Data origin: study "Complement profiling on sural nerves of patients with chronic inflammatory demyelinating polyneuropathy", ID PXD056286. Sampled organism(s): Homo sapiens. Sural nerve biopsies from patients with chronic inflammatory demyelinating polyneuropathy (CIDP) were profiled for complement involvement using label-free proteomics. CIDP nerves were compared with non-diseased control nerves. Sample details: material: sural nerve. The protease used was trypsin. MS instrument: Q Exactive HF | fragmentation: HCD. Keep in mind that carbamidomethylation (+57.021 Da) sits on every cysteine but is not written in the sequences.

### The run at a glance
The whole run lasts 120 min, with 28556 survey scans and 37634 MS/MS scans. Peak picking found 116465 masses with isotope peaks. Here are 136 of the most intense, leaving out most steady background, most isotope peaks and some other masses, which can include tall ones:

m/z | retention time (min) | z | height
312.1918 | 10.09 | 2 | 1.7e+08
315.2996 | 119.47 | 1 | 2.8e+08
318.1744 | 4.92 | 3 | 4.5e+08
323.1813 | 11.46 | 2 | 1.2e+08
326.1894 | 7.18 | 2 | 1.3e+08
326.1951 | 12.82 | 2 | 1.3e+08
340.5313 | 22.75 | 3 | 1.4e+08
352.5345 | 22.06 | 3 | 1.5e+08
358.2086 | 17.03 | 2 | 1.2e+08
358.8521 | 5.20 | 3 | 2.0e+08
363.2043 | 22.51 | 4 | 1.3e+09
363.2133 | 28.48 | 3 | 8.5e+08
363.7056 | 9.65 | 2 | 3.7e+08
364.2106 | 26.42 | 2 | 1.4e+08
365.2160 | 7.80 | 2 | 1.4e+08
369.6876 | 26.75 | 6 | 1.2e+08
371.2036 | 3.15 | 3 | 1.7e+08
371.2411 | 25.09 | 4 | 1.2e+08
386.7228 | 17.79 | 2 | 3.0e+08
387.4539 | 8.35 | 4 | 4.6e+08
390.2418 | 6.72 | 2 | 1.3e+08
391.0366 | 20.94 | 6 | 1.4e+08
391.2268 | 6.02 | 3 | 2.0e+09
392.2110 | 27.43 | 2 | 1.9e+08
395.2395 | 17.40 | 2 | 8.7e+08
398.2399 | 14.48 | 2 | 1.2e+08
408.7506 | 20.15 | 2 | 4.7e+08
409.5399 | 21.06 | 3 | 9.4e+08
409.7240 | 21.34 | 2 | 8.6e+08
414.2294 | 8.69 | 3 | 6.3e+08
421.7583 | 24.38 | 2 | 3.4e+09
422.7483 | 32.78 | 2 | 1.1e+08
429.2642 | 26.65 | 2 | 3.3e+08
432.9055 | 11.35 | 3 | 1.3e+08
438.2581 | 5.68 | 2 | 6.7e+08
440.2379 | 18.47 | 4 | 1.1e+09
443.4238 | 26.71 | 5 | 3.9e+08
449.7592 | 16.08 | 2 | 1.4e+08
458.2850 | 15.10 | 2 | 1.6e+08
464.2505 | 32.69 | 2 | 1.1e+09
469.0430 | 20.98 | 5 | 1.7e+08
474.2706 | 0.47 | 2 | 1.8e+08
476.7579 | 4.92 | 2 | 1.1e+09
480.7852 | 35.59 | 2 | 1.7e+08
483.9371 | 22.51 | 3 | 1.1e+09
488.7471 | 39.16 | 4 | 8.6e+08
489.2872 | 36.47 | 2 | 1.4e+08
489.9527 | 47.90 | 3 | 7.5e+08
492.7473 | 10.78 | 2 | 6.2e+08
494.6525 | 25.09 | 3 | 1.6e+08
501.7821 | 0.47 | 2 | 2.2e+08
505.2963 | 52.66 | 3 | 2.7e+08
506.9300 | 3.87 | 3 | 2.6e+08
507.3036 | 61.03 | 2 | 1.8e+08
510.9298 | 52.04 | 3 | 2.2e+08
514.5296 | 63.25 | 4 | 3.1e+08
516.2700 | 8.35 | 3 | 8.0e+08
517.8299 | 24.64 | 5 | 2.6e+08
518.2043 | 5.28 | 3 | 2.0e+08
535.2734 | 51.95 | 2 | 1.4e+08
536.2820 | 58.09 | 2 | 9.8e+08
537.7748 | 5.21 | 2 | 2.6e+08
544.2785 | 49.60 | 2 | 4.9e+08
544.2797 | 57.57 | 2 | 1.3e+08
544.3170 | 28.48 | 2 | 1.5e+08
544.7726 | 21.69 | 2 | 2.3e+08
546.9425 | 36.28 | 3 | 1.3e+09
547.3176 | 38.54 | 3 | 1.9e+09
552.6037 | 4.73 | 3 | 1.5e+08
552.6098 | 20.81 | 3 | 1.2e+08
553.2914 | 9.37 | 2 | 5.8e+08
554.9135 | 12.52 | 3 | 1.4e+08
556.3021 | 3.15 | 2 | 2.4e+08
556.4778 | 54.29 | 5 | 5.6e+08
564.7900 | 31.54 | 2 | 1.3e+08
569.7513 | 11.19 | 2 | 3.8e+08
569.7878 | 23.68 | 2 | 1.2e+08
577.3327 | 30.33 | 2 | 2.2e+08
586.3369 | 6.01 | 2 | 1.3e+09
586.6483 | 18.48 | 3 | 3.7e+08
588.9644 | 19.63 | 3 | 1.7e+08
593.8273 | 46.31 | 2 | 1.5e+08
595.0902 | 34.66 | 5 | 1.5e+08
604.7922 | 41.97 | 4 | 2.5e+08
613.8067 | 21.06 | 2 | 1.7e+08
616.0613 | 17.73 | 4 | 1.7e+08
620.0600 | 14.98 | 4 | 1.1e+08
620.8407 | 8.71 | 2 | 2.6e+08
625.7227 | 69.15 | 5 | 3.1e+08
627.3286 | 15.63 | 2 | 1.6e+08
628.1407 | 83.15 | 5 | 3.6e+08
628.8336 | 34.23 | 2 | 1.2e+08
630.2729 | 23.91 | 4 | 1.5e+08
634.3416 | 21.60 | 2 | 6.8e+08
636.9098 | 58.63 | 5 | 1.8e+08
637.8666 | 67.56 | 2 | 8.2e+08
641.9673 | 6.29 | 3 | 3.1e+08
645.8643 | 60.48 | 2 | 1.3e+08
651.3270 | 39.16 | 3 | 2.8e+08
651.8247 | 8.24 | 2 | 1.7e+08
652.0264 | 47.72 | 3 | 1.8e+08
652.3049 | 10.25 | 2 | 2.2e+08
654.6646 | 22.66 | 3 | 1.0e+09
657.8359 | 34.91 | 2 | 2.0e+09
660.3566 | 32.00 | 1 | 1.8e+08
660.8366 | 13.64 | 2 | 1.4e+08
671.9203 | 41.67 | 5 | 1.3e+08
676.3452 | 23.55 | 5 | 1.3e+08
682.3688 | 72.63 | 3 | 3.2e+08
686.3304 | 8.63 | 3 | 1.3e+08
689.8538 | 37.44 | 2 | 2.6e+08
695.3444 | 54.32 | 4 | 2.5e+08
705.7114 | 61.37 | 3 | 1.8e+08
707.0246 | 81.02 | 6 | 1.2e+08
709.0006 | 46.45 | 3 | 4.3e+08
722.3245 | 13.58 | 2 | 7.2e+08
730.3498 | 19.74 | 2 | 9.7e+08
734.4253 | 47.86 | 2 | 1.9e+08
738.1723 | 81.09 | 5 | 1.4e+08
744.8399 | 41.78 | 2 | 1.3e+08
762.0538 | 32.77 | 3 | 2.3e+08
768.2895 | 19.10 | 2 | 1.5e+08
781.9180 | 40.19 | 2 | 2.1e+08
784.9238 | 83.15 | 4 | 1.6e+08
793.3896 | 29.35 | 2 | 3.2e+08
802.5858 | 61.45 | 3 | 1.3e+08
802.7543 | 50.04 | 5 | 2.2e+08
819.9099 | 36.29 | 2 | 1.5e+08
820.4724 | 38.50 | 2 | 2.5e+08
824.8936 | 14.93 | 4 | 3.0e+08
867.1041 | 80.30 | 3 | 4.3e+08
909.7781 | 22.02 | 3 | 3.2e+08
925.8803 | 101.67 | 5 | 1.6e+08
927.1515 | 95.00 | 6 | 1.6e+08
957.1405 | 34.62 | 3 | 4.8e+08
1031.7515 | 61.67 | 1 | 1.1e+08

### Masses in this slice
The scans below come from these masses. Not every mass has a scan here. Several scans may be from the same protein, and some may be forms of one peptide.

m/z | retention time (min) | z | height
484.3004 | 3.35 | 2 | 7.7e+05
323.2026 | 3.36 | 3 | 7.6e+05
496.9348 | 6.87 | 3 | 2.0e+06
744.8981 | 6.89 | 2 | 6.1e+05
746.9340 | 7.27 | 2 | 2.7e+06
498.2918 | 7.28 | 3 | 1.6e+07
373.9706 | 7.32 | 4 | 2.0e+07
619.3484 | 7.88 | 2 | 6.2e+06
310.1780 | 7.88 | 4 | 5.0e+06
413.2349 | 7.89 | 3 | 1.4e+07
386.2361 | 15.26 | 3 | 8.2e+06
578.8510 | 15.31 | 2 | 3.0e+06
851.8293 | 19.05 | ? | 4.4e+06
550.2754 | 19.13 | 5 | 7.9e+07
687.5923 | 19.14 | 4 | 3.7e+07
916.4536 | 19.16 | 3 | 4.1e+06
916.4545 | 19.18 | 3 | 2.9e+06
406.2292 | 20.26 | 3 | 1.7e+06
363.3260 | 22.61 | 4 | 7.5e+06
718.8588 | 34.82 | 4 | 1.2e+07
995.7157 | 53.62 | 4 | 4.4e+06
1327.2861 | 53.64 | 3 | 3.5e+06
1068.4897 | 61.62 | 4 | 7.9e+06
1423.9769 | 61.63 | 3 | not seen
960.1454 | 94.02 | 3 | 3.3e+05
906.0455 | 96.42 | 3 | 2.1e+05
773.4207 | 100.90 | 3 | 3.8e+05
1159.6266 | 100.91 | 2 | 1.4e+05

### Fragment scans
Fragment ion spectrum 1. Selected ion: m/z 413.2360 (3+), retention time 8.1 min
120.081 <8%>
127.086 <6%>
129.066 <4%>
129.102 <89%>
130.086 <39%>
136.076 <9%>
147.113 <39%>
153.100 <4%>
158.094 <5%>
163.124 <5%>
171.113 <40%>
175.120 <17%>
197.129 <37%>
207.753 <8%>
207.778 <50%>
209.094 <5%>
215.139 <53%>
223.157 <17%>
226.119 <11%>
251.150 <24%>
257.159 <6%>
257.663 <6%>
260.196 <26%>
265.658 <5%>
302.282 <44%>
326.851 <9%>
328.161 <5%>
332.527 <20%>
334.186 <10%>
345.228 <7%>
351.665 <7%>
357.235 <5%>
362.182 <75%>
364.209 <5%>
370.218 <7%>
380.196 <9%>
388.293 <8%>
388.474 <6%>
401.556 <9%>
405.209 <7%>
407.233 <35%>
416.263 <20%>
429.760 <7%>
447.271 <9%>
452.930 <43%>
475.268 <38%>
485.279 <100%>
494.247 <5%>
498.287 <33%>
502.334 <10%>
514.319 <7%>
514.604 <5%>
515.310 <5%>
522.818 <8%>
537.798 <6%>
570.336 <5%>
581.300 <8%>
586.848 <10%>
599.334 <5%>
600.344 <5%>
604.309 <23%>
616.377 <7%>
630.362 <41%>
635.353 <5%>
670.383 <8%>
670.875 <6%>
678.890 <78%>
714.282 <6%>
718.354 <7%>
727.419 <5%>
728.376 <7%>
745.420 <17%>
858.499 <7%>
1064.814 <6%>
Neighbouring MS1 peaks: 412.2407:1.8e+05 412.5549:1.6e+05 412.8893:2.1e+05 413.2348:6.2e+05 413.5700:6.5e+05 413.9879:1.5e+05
Putative IDs:
1. EIHLENNKLK (prob. 99%)
From: Asporin (ASPN, Q9BXN1)
Assigned peaks: 129.102 y1-H2O, 362.182 b3-H2O, 215.139 a2, 130.086 y1-NH3, 147.113 y1, 475.268 b4-H2O, 407.233 p-H2O+++, 498.287 y8++, 260.196 y2, 604.309 b5-H2O, 332.527 y8+++, 745.420 y6, 502.334 y4, 380.196 b3, 388.293 y3, 718.354 b6-H2O, 858.499 y7, 616.377 y5, 370.218 y9+++, 429.760 y7++, 364.209 y6-H2O++, 727.419 y6-H2O

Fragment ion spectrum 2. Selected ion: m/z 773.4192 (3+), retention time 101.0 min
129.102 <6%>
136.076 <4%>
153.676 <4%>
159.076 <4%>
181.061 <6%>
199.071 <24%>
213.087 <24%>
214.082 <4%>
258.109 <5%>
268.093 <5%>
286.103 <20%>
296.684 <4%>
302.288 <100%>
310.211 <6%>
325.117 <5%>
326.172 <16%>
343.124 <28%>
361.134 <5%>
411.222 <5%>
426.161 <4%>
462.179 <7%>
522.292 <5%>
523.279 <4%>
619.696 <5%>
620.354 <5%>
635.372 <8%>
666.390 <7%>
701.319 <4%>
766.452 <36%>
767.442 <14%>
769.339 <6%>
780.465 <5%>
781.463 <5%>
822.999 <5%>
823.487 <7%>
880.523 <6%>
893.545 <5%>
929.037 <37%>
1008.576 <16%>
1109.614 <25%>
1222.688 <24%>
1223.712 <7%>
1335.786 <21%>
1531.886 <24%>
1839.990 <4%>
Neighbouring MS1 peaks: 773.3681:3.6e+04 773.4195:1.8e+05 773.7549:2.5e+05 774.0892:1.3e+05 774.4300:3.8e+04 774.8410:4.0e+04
Putative IDs:
1. [+42.0106]-SSSGTPDLPVLLTDLKIQYTK (prob. 99%)
From: Aldehyde dehydrogenase 1A1 (ALDH1A1, P00352)
Assigned peaks: 929.037 y16++, 766.452 y13++, 343.124 b4-H2O, 1109.614 y9, 199.071 b2-H2O, 1222.688 y10, 213.087 int. PD, 1531.886 y13, 1335.786 y11, 286.103 b3-H2O, 1008.576 y8, 326.172 int. PDL, 635.372 int. PDLPVL, 462.179 b5, 129.102 y1-H2O, 769.339 b8-H2O, 310.211 int. LPV, 880.523 y15++, 522.292 int. PDLPV, 822.999 y14++, 893.545 y7, 361.134 b4, 411.222 y3, 781.463 y6 iso1, 780.465 y6, 136.076 immonium Y, 159.076 int. GT

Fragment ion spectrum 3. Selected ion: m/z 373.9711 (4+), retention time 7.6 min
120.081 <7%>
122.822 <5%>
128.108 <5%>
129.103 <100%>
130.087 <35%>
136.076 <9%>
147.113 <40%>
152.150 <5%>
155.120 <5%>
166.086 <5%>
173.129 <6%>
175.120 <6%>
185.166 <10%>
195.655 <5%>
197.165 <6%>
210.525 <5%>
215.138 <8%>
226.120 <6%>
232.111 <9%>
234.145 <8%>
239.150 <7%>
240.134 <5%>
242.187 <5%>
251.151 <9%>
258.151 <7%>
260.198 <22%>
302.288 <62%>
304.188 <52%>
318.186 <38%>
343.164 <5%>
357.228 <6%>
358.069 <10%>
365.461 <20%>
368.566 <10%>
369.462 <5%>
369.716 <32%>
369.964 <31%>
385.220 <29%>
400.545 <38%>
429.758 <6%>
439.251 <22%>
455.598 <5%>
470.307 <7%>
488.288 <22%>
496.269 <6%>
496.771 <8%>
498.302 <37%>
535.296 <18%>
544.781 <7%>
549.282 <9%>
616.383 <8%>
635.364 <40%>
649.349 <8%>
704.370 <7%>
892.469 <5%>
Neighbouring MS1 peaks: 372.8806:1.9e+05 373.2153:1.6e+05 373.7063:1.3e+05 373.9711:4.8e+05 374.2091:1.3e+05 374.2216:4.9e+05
Compared with scan 1, this peptide measures about 255.17 Da heavier. The peaks in common include that scan's y1, y2, y5 and y7++. Moved by the same mass: that scan's b3 to 635.364 (b5 here).
Putative IDs:
1. VREIHLENNKLK (prob. 99%)
From: Asporin (ASPN, Q9BXN1)
Assigned peaks: 129.103 y1-H2O, 635.364 b5, 147.113 y1, 318.186 b5++, 498.302 b4, 130.087 y1-NH3, 369.716 p-NH3++++, 369.964 p-NH3++++ iso1, 385.220 b3, 260.198 y2, 439.251 b7++, 616.383 y5, 470.307 a4, 239.150 b2-NH3, 544.781 b9-NH3++, 429.758 y7++, 496.269 b8++, 357.228 a3, 242.187 y2-H2O

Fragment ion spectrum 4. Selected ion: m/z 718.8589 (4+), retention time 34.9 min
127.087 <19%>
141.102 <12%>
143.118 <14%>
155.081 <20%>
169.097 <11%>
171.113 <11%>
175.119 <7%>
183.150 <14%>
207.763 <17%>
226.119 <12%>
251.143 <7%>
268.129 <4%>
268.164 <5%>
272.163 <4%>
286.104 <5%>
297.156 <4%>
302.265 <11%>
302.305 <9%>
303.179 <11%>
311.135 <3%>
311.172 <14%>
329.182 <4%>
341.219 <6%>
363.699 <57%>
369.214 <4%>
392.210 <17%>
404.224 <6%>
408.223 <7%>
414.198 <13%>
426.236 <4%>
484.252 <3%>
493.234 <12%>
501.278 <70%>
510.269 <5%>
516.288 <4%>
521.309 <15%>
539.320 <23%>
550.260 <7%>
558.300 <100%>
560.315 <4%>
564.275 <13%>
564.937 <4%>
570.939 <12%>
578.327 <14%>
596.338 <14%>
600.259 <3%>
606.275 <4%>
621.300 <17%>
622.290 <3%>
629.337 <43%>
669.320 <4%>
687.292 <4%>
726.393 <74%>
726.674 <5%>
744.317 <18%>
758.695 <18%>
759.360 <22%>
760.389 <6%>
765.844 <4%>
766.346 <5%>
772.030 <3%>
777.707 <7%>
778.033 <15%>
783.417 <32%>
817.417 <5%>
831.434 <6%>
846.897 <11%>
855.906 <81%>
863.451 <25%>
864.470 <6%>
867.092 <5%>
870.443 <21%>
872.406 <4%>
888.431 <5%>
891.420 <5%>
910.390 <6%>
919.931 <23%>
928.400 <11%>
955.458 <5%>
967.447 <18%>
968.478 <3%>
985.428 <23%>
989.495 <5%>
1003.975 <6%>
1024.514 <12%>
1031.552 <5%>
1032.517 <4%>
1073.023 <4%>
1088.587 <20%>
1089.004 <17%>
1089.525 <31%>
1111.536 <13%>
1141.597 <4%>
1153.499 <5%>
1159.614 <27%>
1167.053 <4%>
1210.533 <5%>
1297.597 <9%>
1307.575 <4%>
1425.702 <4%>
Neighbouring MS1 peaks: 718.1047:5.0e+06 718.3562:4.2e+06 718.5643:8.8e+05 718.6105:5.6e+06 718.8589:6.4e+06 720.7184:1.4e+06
Putative IDs: no peptide assigned

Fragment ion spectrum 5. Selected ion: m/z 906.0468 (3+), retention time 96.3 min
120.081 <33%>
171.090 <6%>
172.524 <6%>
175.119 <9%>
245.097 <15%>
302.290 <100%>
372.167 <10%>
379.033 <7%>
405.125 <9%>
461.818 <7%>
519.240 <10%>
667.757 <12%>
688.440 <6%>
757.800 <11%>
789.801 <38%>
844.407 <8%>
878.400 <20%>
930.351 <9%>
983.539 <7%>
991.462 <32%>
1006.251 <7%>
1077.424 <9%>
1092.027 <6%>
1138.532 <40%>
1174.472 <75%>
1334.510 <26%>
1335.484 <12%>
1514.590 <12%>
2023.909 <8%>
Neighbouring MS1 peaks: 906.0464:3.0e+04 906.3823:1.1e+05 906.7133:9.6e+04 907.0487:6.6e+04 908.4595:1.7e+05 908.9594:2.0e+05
Putative IDs:
1. SHFFPFDLFPM[+15.9949]CPFGCQCYSR (prob. 99%)
From: Asporin (ASPN, Q9BXN1)
Assigned peaks: 1174.472 y9, 1138.532 b9, 789.801 y12++, 120.081 immonium F, 991.462 b8, 1334.510 y10, 878.400 b7, 245.097 int. PM[+15.9949], 1514.590 y12-CH4SO, 667.757 y10++, 757.800 y12-CH4SO++, 372.167 b3, 519.240 b4, 930.351 y7, 405.125 int. PM[+15.9949]C, 1077.424 y8, 175.119 y1

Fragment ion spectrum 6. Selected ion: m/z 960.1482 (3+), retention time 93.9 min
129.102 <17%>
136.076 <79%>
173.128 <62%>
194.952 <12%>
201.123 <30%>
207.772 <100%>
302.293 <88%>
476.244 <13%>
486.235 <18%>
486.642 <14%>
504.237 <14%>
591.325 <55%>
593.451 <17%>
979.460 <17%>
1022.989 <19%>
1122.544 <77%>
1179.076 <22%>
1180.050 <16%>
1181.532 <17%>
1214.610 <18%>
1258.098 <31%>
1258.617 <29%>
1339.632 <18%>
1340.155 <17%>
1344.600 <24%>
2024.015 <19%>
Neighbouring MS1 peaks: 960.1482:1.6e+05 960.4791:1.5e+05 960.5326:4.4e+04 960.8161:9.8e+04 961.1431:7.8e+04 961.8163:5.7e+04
Putative IDs:
1. SLYSAISLFNNPVKYWEM[+15.9949]QPATFR (prob. 80%)
2. SLYSAISLFNNPVKYW[+15.9949]EMQPATFR (prob. 10%)
Localization is not certain.
From: Asporin (ASPN, Q9BXN1)
Assigned peaks for the leading candidate: 136.076 immonium Y, 1122.544 y18++, 173.128 a2, 591.325 y5, 201.123 b2, 1344.600 y10, 1179.076 y19++, 1214.610 y20++, 1339.632 y22++, 1181.532 y9, 504.237 b5-H2O

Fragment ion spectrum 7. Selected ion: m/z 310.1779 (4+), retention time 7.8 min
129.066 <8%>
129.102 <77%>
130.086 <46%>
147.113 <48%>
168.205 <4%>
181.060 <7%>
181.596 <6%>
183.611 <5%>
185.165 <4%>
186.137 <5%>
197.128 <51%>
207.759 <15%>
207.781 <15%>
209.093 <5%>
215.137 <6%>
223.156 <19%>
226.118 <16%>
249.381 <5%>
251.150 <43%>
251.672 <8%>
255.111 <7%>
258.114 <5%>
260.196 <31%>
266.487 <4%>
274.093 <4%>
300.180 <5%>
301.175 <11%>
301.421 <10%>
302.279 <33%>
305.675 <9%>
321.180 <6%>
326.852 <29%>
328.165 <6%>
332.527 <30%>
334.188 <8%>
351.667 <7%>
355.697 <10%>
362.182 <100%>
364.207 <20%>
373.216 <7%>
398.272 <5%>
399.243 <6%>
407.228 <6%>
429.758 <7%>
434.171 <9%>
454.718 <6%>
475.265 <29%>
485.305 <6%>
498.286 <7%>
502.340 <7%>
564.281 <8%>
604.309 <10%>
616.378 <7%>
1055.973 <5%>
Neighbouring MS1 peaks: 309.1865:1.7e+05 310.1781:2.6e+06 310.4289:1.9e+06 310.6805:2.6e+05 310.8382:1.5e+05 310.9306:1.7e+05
The same neutral mass as scan 1, in a different charge state and at about the same time. The peaks in common include scan 1's y1, y2, y4, y5, y7++, y8++ and y8+++.
Putative IDs:
1. EIHLENNKLK (prob. 99%)
From: Asporin (ASPN, Q9BXN1)
Assigned peaks: 362.182 b3-H2O, 129.102 y1-H2O, 147.113 y1, 130.086 y1-NH3, 251.150 int. IH, 260.196 y2, 332.527 y8+++, 475.265 b4-H2O, 364.207 y6-H2O++, 223.156 int. IH-CO, 604.309 b5-H2O, 305.675 p-H2O++++, 251.672 y4++, 429.758 y7++, 498.286 y8++, 373.216 y6++, 616.378 y5, 502.340 y4, 181.596 b3-H2O++, 215.137 a2, 485.305 y4-NH3, 300.180 y5-NH3++, 186.137 y3-NH3++

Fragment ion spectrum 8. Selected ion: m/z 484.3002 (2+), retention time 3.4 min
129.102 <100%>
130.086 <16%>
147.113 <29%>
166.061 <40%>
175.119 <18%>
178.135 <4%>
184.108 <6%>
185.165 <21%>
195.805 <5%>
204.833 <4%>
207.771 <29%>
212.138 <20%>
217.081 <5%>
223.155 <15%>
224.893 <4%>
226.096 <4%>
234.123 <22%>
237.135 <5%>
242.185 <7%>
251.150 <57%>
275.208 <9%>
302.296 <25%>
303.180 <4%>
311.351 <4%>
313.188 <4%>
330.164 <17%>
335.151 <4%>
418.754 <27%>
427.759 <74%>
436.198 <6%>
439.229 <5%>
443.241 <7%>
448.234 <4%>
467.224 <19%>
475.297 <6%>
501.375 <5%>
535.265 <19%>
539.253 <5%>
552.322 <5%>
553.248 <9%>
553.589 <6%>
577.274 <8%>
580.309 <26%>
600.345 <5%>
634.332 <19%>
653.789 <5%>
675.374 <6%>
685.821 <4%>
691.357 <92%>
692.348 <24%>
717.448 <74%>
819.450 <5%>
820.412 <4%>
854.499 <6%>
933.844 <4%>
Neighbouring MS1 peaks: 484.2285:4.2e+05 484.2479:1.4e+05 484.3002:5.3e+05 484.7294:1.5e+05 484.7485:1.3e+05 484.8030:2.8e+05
Putative IDs:
1. IHSEILKK (prob. 99%)
From: Glycogen phosphorylase, muscle form (PYGM, P11217)
Assigned peaks: 129.102 y1-H2O, 427.759 y7++, 717.448 y6, 251.150 b2, 147.113 y1, 418.754 y7-H2O++, 580.309 b5, 467.224 b4, 330.164 int. SEI, 130.086 y1-NH3, 223.155 a2, 275.208 y2, 475.297 p-H2O++, 501.375 y4, 439.229 a4
Likely co-fragmented peptide: M[+15.9949]KGVVCTR, 2+, precursor 483.75. Ions: 175.119 y1, 436.198 y3, 535.265 y4, 634.332 y5, 691.357 y6, 819.450 y7

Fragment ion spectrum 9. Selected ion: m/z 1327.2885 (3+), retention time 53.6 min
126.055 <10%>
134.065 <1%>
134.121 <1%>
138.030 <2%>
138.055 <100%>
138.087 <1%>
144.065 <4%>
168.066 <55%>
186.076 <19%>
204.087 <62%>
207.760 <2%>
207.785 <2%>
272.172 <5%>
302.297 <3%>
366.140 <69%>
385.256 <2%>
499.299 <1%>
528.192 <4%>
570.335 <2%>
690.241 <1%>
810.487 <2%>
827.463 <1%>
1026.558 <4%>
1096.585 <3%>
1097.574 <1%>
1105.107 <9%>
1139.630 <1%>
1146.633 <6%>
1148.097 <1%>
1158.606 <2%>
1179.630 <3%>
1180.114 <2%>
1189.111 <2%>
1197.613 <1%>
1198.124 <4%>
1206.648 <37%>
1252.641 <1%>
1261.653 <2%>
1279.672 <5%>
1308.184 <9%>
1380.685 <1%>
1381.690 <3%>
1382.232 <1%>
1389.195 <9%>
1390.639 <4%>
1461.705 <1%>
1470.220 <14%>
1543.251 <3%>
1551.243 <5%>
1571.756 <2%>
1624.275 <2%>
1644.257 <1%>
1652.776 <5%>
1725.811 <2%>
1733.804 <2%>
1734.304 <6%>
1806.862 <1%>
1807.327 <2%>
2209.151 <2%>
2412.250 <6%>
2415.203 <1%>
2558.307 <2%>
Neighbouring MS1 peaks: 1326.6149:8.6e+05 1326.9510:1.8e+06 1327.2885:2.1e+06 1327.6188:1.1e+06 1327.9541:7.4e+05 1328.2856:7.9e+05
Putative IDs:
1. LGLGNNKITDIEN[+1768.6395]GSLANIPR selected as M+2 (prob. 90%)
From: Asporin (ASPN, Q9BXN1)
Assigned peaks: 138.055 HexNAc fragment oxonium, 366.140 HexHexNAc oxonium, 204.087 HexNAc oxonium, 168.066 HexNAc-2H2O oxonium, 1206.648 Y1++, 186.076 HexNAc-H2O oxonium, 1470.220 Y4++, 1105.107 Y0++, 1389.195 Y3++, 1308.184 Y2++, 1279.672 Y1+Fuc++, 272.172 y2, 528.192 Hex2HexNAc oxonium, 1026.558 b10, 144.065 HexNAc fragment oxonium, 810.487 b8, 570.335 y5, 385.256 y3, 499.299 y4

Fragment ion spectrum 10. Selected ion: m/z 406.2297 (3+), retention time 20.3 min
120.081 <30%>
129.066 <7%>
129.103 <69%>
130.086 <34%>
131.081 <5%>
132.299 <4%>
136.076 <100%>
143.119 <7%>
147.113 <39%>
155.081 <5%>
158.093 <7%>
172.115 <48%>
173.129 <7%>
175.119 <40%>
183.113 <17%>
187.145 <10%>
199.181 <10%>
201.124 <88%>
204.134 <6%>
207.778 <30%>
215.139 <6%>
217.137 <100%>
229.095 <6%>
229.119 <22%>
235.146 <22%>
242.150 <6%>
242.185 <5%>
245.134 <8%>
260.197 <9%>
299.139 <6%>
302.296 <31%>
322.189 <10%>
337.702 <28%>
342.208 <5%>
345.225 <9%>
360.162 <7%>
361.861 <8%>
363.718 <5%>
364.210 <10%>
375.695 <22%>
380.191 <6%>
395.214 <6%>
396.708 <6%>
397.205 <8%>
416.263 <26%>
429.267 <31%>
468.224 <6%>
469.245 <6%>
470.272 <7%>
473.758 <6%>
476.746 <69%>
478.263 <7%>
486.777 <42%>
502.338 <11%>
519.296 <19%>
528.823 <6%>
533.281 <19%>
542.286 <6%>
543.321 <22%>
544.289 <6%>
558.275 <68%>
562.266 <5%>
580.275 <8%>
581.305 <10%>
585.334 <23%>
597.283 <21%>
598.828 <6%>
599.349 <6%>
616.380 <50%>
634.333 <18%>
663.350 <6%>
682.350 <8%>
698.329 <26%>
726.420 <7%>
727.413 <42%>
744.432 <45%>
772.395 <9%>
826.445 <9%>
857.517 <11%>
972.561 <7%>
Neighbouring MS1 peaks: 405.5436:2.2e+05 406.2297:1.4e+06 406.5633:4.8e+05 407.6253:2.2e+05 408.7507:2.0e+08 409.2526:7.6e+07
Putative IDs:
1. MLDLQNNKIK (prob. 99%)
From: Asporin (ASPN, Q9BXN1)
Assigned peaks: 217.137 a2, 129.103 y1-H2O, 616.380 y5, 744.432 y6, 486.777 y8++, 727.413 y6-NH3, 147.113 y1, 130.086 y1-NH3, 429.267 y7++, 698.329 b6-NH3, 543.321 y9++, 502.338 y4, 857.517 y7, 364.210 y6-NH3++, 260.197 y2, 245.134 b2, 972.561 y8, 470.272 int. NNKI, 478.263 y8-NH3++, 360.162 b3, 599.349 y5-NH3, 242.185 y2-H2O

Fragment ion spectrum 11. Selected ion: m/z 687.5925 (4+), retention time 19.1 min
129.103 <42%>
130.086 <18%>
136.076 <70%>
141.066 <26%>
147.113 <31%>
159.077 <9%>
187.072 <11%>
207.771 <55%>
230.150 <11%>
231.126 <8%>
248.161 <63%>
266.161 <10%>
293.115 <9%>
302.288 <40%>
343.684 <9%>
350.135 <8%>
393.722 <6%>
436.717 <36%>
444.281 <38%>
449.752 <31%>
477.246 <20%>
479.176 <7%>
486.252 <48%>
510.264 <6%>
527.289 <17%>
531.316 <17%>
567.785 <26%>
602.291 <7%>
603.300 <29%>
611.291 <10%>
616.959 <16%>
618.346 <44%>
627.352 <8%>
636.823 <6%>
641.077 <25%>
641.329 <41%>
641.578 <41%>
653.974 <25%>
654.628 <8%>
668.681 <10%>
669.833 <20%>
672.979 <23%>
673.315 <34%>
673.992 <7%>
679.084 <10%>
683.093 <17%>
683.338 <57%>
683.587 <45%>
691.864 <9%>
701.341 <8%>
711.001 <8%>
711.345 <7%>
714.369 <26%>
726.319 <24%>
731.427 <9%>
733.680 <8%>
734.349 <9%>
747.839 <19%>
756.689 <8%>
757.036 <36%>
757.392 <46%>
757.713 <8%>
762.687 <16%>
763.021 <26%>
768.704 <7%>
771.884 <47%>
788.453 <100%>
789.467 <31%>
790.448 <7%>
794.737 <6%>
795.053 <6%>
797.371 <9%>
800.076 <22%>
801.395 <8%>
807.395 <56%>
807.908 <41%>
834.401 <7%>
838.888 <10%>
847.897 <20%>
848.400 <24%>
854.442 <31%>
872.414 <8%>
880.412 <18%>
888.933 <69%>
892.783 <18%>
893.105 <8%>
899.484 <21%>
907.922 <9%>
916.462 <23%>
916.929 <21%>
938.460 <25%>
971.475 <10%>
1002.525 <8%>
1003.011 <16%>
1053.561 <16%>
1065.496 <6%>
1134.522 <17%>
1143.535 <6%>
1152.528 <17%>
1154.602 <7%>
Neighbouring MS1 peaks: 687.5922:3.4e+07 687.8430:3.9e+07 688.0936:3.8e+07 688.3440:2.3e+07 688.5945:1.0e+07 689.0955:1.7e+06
Putative IDs:
1. ADYEKHKVYACEVTHQGLSSPVTK (prob. 99%)
From: Immunoglobulin kappa light chain (P0DOX7) (or a close relative)
Assigned peaks: 788.453 y8, 136.076 immonium Y, 888.933 y16++, 248.161 y2, 683.338 p-NH3++++, 807.395 y15++, 486.252 b8++, 771.884 y14++, 683.587 p-NH3++++ iso1, 618.346 y6, 129.103 y1-H2O, 641.578 y22++++ iso2, 641.329 y22++++ iso1, 444.281 y4, 436.717 b7++, 673.315 b17+++ iso1, 449.752 y9-H2O++, 854.442 y22+++, 147.113 y1, 603.300 b10++, 567.785 b9++, 714.369 y19+++, 641.077 y22++++, 653.974 b16+++, 938.460 y17++, 848.400 b14++ iso1, 726.319 b6-H2O, 672.979 b17+++, 800.076 y21+++, 899.484 y9-NH3, 847.897 b14++, 669.833 y23++++, 477.246 b8-H2O++, 747.839 b12++, 892.783 y23+++, 130.086 y1-NH3, 880.412 y16-NH3++, 527.289 y10++, 531.316 y5, 683.093 p-H2O++++, 1152.528 b20++, 1053.561 y10, 187.072 b2, 230.150 y2-H2O, 838.888 b14-H2O++, 611.291 b15+++, 266.161 y5++, 668.681 y18+++, 907.922 b15-NH3++, 731.427 y7, 293.115 int. YE, 691.864 y13++, 797.371 b13++, 159.077 a2, 1002.525 y18++, 872.414 b7, 627.352 y12++, 350.135 b3, 479.176 b4, 1154.602 y11, 768.704 b20+++, 1065.496 b18++, 1143.535 b20-H2O++

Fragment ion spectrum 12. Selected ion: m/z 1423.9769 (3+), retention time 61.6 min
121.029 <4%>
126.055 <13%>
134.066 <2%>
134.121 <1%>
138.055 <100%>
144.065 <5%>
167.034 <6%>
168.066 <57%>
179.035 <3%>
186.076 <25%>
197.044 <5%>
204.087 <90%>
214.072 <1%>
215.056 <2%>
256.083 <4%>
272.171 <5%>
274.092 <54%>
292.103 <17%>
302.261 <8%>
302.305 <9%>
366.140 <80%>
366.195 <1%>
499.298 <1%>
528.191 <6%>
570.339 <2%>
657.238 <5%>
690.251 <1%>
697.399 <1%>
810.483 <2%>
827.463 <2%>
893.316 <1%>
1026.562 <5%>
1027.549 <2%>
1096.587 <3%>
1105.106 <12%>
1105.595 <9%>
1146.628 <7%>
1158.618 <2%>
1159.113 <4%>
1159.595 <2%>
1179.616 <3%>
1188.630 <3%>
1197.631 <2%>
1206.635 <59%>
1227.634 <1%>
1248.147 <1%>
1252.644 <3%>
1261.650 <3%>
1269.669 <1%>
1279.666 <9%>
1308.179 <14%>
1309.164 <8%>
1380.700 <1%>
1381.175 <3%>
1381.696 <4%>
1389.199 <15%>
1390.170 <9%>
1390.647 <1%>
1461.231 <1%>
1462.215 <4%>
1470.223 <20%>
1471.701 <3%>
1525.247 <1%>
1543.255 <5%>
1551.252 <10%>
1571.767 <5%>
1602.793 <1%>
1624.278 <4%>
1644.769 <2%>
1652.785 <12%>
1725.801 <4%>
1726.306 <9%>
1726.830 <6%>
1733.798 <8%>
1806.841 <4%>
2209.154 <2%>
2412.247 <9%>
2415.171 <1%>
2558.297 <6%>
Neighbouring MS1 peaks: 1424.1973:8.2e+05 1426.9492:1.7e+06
Putative IDs:
1. LGLGNNKITDIEN[+2059.7349]GSLANIPR selected as M+1 (prob. 90%)
From: Asporin (ASPN, Q9BXN1)
Assigned peaks: 138.055 HexNAc fragment oxonium, 204.087 HexNAc oxonium, 366.140 HexHexNAc oxonium, 1206.635 Y1++, 168.066 HexNAc-2H2O oxonium, 274.092 NeuAc-H2O oxonium, 186.076 HexNAc-H2O oxonium, 1470.223 Y4++, 292.103 NeuAc oxonium, 1389.199 Y3++, 1308.179 Y2++, 1105.106 Y0++, 1551.252 Y5++, 2412.247 Y1, 1279.666 Y1+Fuc++, 528.191 Hex2HexNAc oxonium, 2558.297 Y1+Fuc, 272.171 y2, 657.238 HexHexNAcNeuAc oxonium, 144.065 HexNAc fragment oxonium, 1026.562 b10, 1381.696 y13-H2O, 810.483 b8, 827.463 y8, 570.339 y5, 499.298 y4, 697.399 b7

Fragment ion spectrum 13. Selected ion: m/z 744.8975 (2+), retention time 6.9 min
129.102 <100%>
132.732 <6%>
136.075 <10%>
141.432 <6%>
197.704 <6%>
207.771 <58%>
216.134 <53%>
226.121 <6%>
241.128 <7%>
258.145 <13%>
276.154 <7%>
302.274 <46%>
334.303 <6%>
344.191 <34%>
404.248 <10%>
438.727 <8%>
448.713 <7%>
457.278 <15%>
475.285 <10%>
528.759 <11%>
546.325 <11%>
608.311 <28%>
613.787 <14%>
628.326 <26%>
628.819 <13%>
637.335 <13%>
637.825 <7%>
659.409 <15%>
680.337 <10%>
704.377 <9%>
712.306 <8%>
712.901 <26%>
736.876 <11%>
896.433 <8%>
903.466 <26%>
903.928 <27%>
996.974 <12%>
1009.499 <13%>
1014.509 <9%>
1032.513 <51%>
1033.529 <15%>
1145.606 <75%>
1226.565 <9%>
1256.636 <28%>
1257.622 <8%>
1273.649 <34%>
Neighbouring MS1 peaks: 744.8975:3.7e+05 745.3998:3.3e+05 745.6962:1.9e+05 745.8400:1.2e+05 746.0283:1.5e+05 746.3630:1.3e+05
Putative IDs:
1. SKQLEEDIAAKEK (prob. 99%)
From: Isoform 6 of Tropomyosin alpha-1 chain (TPM1, P09493-6)
Assigned peaks: 129.102 y1-H2O, 1145.606 y10, 216.134 b2, 1032.513 y9, 344.191 b3, 1273.649 y11, 1256.636 y11-NH3, 628.326 y11-H2O++, 903.466 y8, 457.278 b4, 659.409 y6, 637.335 y11++, 258.145 y2-H2O, 628.819 y11-NH3++, 546.325 y5, 475.285 y4, 404.248 y3, 1014.509 b9, 276.154 y2

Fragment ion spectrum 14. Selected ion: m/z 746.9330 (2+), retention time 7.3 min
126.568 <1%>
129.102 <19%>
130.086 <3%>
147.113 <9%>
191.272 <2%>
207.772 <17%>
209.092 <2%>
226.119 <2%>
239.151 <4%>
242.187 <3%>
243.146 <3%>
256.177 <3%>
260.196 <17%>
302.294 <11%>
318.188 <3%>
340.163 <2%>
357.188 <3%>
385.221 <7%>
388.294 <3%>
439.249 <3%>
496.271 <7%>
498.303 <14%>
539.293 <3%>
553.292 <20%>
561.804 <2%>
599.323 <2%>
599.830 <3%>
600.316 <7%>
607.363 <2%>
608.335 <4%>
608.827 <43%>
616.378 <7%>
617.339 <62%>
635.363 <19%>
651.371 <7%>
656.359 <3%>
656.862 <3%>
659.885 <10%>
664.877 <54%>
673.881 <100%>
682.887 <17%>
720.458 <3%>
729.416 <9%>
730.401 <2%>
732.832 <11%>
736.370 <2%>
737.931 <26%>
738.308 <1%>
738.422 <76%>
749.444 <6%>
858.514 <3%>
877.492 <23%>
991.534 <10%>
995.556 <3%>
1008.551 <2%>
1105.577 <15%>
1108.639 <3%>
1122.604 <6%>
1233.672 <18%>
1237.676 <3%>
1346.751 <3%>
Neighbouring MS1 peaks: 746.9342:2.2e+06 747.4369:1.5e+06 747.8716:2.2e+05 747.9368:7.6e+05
Same neutral mass as scan 3, in a different charge state and at about the same time. Shared peaks include that scan's b3, b4, b5, b7++, b8++, y1, y2 and y5.
Putative IDs:
1. VREIHLENNKLK (prob. 99%)
From: Asporin (ASPN, Q9BXN1)
Assigned peaks: 673.881 b11++, 738.422 p-NH3++, 617.339 b10++, 664.877 b11-H2O++, 608.827 b10-NH3++, 737.931 p-H2O++, 877.492 b7, 553.292 b9++, 129.102 y1-H2O, 635.363 b5, 1233.672 b10, 260.196 y2, 1105.577 b9, 498.303 b4, 991.534 b8, 147.113 y1, 496.271 b8++, 385.221 b3, 616.378 y5, 239.151 b2-NH3, 608.335 b10-H2O++, 388.294 y3, 1108.639 y9, 243.146 int. NK, 858.514 y7, 995.556 y8, 357.188 int. NNK, 130.086 y1-NH3, 1346.751 b11, 242.187 y2-H2O, 256.177 b2, 439.249 b7++

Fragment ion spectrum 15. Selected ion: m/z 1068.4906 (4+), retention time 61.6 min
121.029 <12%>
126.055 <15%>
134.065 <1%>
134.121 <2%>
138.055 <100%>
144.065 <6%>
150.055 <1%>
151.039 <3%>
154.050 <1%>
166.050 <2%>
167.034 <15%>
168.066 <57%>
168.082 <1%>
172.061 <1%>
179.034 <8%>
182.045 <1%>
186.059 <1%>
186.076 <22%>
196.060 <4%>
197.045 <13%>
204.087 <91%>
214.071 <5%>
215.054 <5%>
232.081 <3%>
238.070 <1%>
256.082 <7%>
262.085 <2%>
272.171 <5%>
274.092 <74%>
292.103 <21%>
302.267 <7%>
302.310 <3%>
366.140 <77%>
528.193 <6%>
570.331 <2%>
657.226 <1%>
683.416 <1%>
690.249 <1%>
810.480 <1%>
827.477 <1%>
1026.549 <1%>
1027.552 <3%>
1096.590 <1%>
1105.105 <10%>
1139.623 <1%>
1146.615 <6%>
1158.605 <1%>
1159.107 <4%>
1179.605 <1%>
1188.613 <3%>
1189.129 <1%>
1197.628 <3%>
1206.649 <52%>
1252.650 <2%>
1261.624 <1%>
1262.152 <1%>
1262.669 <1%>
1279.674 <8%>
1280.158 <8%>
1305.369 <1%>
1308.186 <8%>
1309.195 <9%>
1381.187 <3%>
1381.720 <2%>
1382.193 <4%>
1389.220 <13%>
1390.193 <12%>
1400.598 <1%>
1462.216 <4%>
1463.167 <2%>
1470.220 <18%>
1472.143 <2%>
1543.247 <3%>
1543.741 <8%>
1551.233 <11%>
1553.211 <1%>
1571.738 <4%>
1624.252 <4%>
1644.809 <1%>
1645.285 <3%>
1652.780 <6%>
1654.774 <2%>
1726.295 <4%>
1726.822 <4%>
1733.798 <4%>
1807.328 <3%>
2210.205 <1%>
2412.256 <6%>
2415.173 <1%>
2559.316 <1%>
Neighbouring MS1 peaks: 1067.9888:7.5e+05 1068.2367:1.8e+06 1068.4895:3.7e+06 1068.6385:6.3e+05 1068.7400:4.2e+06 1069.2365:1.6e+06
Putative IDs:
1. LGLGNNKITDIEN[+2059.7349]GSLANIPR selected as M+2 (prob. 90%)
From: Asporin (ASPN, Q9BXN1)
Assigned peaks: 138.055 HexNAc fragment oxonium, 204.087 HexNAc oxonium, 366.140 HexHexNAc oxonium, 274.092 NeuAc-H2O oxonium, 168.066 HexNAc-2H2O oxonium, 1206.649 Y1++, 186.076 HexNAc-H2O oxonium, 292.103 NeuAc oxonium, 1470.220 Y4++, 1551.233 Y5++, 1105.105 Y0++, 1308.186 Y2++, 1279.674 Y1+Fuc++, 528.193 Hex2HexNAc oxonium, 2412.256 Y1, 144.065 HexNAc fragment oxonium, 272.171 y2, 1381.187 Y2+Fuc++, 1027.552 b10 iso1, 570.331 y5, 683.416 y6, 657.226 HexHexNAcNeuAc oxonium, 810.480 b8, 827.477 y8, 1139.623 b11, 1026.549 b10

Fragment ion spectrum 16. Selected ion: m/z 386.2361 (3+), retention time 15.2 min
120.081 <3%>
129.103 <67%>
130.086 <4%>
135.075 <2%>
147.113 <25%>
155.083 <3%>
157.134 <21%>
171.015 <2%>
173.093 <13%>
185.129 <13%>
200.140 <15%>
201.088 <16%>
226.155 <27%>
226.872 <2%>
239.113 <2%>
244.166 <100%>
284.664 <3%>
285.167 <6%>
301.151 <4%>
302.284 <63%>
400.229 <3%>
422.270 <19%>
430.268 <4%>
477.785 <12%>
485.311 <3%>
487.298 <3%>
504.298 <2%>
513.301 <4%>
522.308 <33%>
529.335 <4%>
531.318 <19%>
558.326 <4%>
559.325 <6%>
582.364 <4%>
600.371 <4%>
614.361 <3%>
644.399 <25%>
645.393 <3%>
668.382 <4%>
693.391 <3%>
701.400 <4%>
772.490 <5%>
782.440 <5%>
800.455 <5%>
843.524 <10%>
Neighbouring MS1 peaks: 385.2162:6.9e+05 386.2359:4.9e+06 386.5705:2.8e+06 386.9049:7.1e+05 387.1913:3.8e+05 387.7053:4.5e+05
Putative IDs:
1. IAEAKLTSVPK (prob. 99%)
From: Asporin (ASPN, Q9BXN1)
Assigned peaks: 244.166 y2, 129.103 y1-H2O, 522.308 y10++, 226.155 y2-H2O, 644.399 y6, 147.113 y1, 157.134 a2, 531.318 y5, 422.270 y8++, 201.088 int. AE, 200.140 int. AK, 173.093 int. AE-CO, 185.129 b2, 477.785 y9-H2O++, 843.524 y8, 772.490 y7, 430.268 y4, 130.086 y1-NH3, 513.301 b5, 485.311 a5

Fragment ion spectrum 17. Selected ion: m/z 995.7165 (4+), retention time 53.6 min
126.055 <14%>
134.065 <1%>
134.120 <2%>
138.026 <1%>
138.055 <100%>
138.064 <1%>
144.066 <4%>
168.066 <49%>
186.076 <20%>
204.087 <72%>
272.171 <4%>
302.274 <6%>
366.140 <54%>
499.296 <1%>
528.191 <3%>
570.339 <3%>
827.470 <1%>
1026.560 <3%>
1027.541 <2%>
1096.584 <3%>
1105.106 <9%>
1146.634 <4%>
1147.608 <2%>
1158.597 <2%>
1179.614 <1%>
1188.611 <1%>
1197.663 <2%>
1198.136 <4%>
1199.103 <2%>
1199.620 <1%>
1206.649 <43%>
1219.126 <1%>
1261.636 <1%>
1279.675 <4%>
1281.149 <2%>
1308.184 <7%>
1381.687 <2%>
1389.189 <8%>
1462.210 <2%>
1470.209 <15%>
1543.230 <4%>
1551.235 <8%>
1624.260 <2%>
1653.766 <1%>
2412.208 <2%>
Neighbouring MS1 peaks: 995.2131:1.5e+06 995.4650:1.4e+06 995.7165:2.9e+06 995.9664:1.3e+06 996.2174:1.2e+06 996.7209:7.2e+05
Putative IDs:
1. LGLGNNKITDIEN[+1768.6395]GSLANIPR selected as M+2 (prob. 90%)
From: Asporin (ASPN, Q9BXN1)
Assigned peaks: 138.055 HexNAc fragment oxonium, 204.087 HexNAc oxonium, 366.140 HexHexNAc oxonium, 168.066 HexNAc-2H2O oxonium, 1206.649 Y1++, 186.076 HexNAc-H2O oxonium, 1470.209 Y4++, 1105.106 Y0++, 1389.189 Y3++, 1551.235 Y5++, 1308.184 Y2++, 1279.675 Y1+Fuc++, 144.066 HexNAc fragment oxonium, 272.171 y2, 528.191 Hex2HexNAc oxonium, 570.339 y5, 1026.560 b10, 1381.687 y13-H2O, 827.470 y8, 499.296 y4

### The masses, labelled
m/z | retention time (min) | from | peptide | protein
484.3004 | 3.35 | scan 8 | IHSEILKK | PYGM
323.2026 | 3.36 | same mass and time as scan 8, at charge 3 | IHSEILKK | PYGM
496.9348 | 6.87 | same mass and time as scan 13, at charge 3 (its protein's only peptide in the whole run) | SKQLEEDIAAKEK | TPM1 (rests on one peptide)
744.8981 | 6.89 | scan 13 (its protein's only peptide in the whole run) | SKQLEEDIAAKEK | TPM1 (rests on one peptide)
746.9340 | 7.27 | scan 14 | VREIHLENNKLK | ASPN
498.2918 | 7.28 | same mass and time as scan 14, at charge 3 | VREIHLENNKLK | ASPN
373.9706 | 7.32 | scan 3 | VREIHLENNKLK | ASPN
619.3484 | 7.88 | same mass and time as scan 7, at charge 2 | EIHLENNKLK | ASPN
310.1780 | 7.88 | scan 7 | EIHLENNKLK | ASPN
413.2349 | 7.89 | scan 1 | EIHLENNKLK | ASPN
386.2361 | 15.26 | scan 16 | IAEAKLTSVPK | ASPN
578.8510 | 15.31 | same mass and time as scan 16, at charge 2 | IAEAKLTSVPK | ASPN
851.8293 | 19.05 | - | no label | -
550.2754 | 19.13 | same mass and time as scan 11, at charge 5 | ADYEKHKVYACEVTHQGLSSPVTK | Immunoglobulin kappa light chain (P0DOX7) (or a close relative)
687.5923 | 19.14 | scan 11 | ADYEKHKVYACEVTHQGLSSPVTK | Immunoglobulin kappa light chain (P0DOX7) (or a close relative)
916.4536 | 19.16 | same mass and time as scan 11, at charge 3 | ADYEKHKVYACEVTHQGLSSPVTK | Immunoglobulin kappa light chain (P0DOX7) (or a close relative)
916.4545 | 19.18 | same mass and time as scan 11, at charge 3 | ADYEKHKVYACEVTHQGLSSPVTK | Immunoglobulin kappa light chain (P0DOX7) (or a close relative)
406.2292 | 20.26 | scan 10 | MLDLQNNKIK | ASPN
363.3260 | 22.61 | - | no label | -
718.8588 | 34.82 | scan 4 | no label | -
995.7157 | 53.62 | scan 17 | LGLGNNKITDIEN[+1768.6395]GSLANIPR selected as M+2 | ASPN
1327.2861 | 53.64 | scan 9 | LGLGNNKITDIEN[+1768.6395]GSLANIPR selected as M+2 | ASPN
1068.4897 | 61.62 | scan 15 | LGLGNNKITDIEN[+2059.7349]GSLANIPR selected as M+2 | ASPN
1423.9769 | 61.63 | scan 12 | LGLGNNKITDIEN[+2059.7349]GSLANIPR selected as M+1 | ASPN
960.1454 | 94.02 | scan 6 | SLYSAISLFNNPVKYWEM[+15.9949]QPATFR (site uncertain) | ASPN
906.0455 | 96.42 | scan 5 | SHFFPFDLFPM[+15.9949]CPFGCQCYSR | ASPN
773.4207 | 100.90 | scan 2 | [+42.0106]-SSSGTPDLPVLLTDLKIQYTK | ALDH1A1
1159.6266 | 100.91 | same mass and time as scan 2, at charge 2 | [+42.0106]-SSSGTPDLPVLLTDLKIQYTK | ALDH1A1

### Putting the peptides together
- Scans 1, 3, 5, 6, 7, 9, 10, 12, 14, 15, 16 and 17: 7 peptides of Asporin (ASPN, Q9BXN1). These scans cover residues 64-84, 106-115, 227-237, 270-302 and 342-365 of its 380 residues.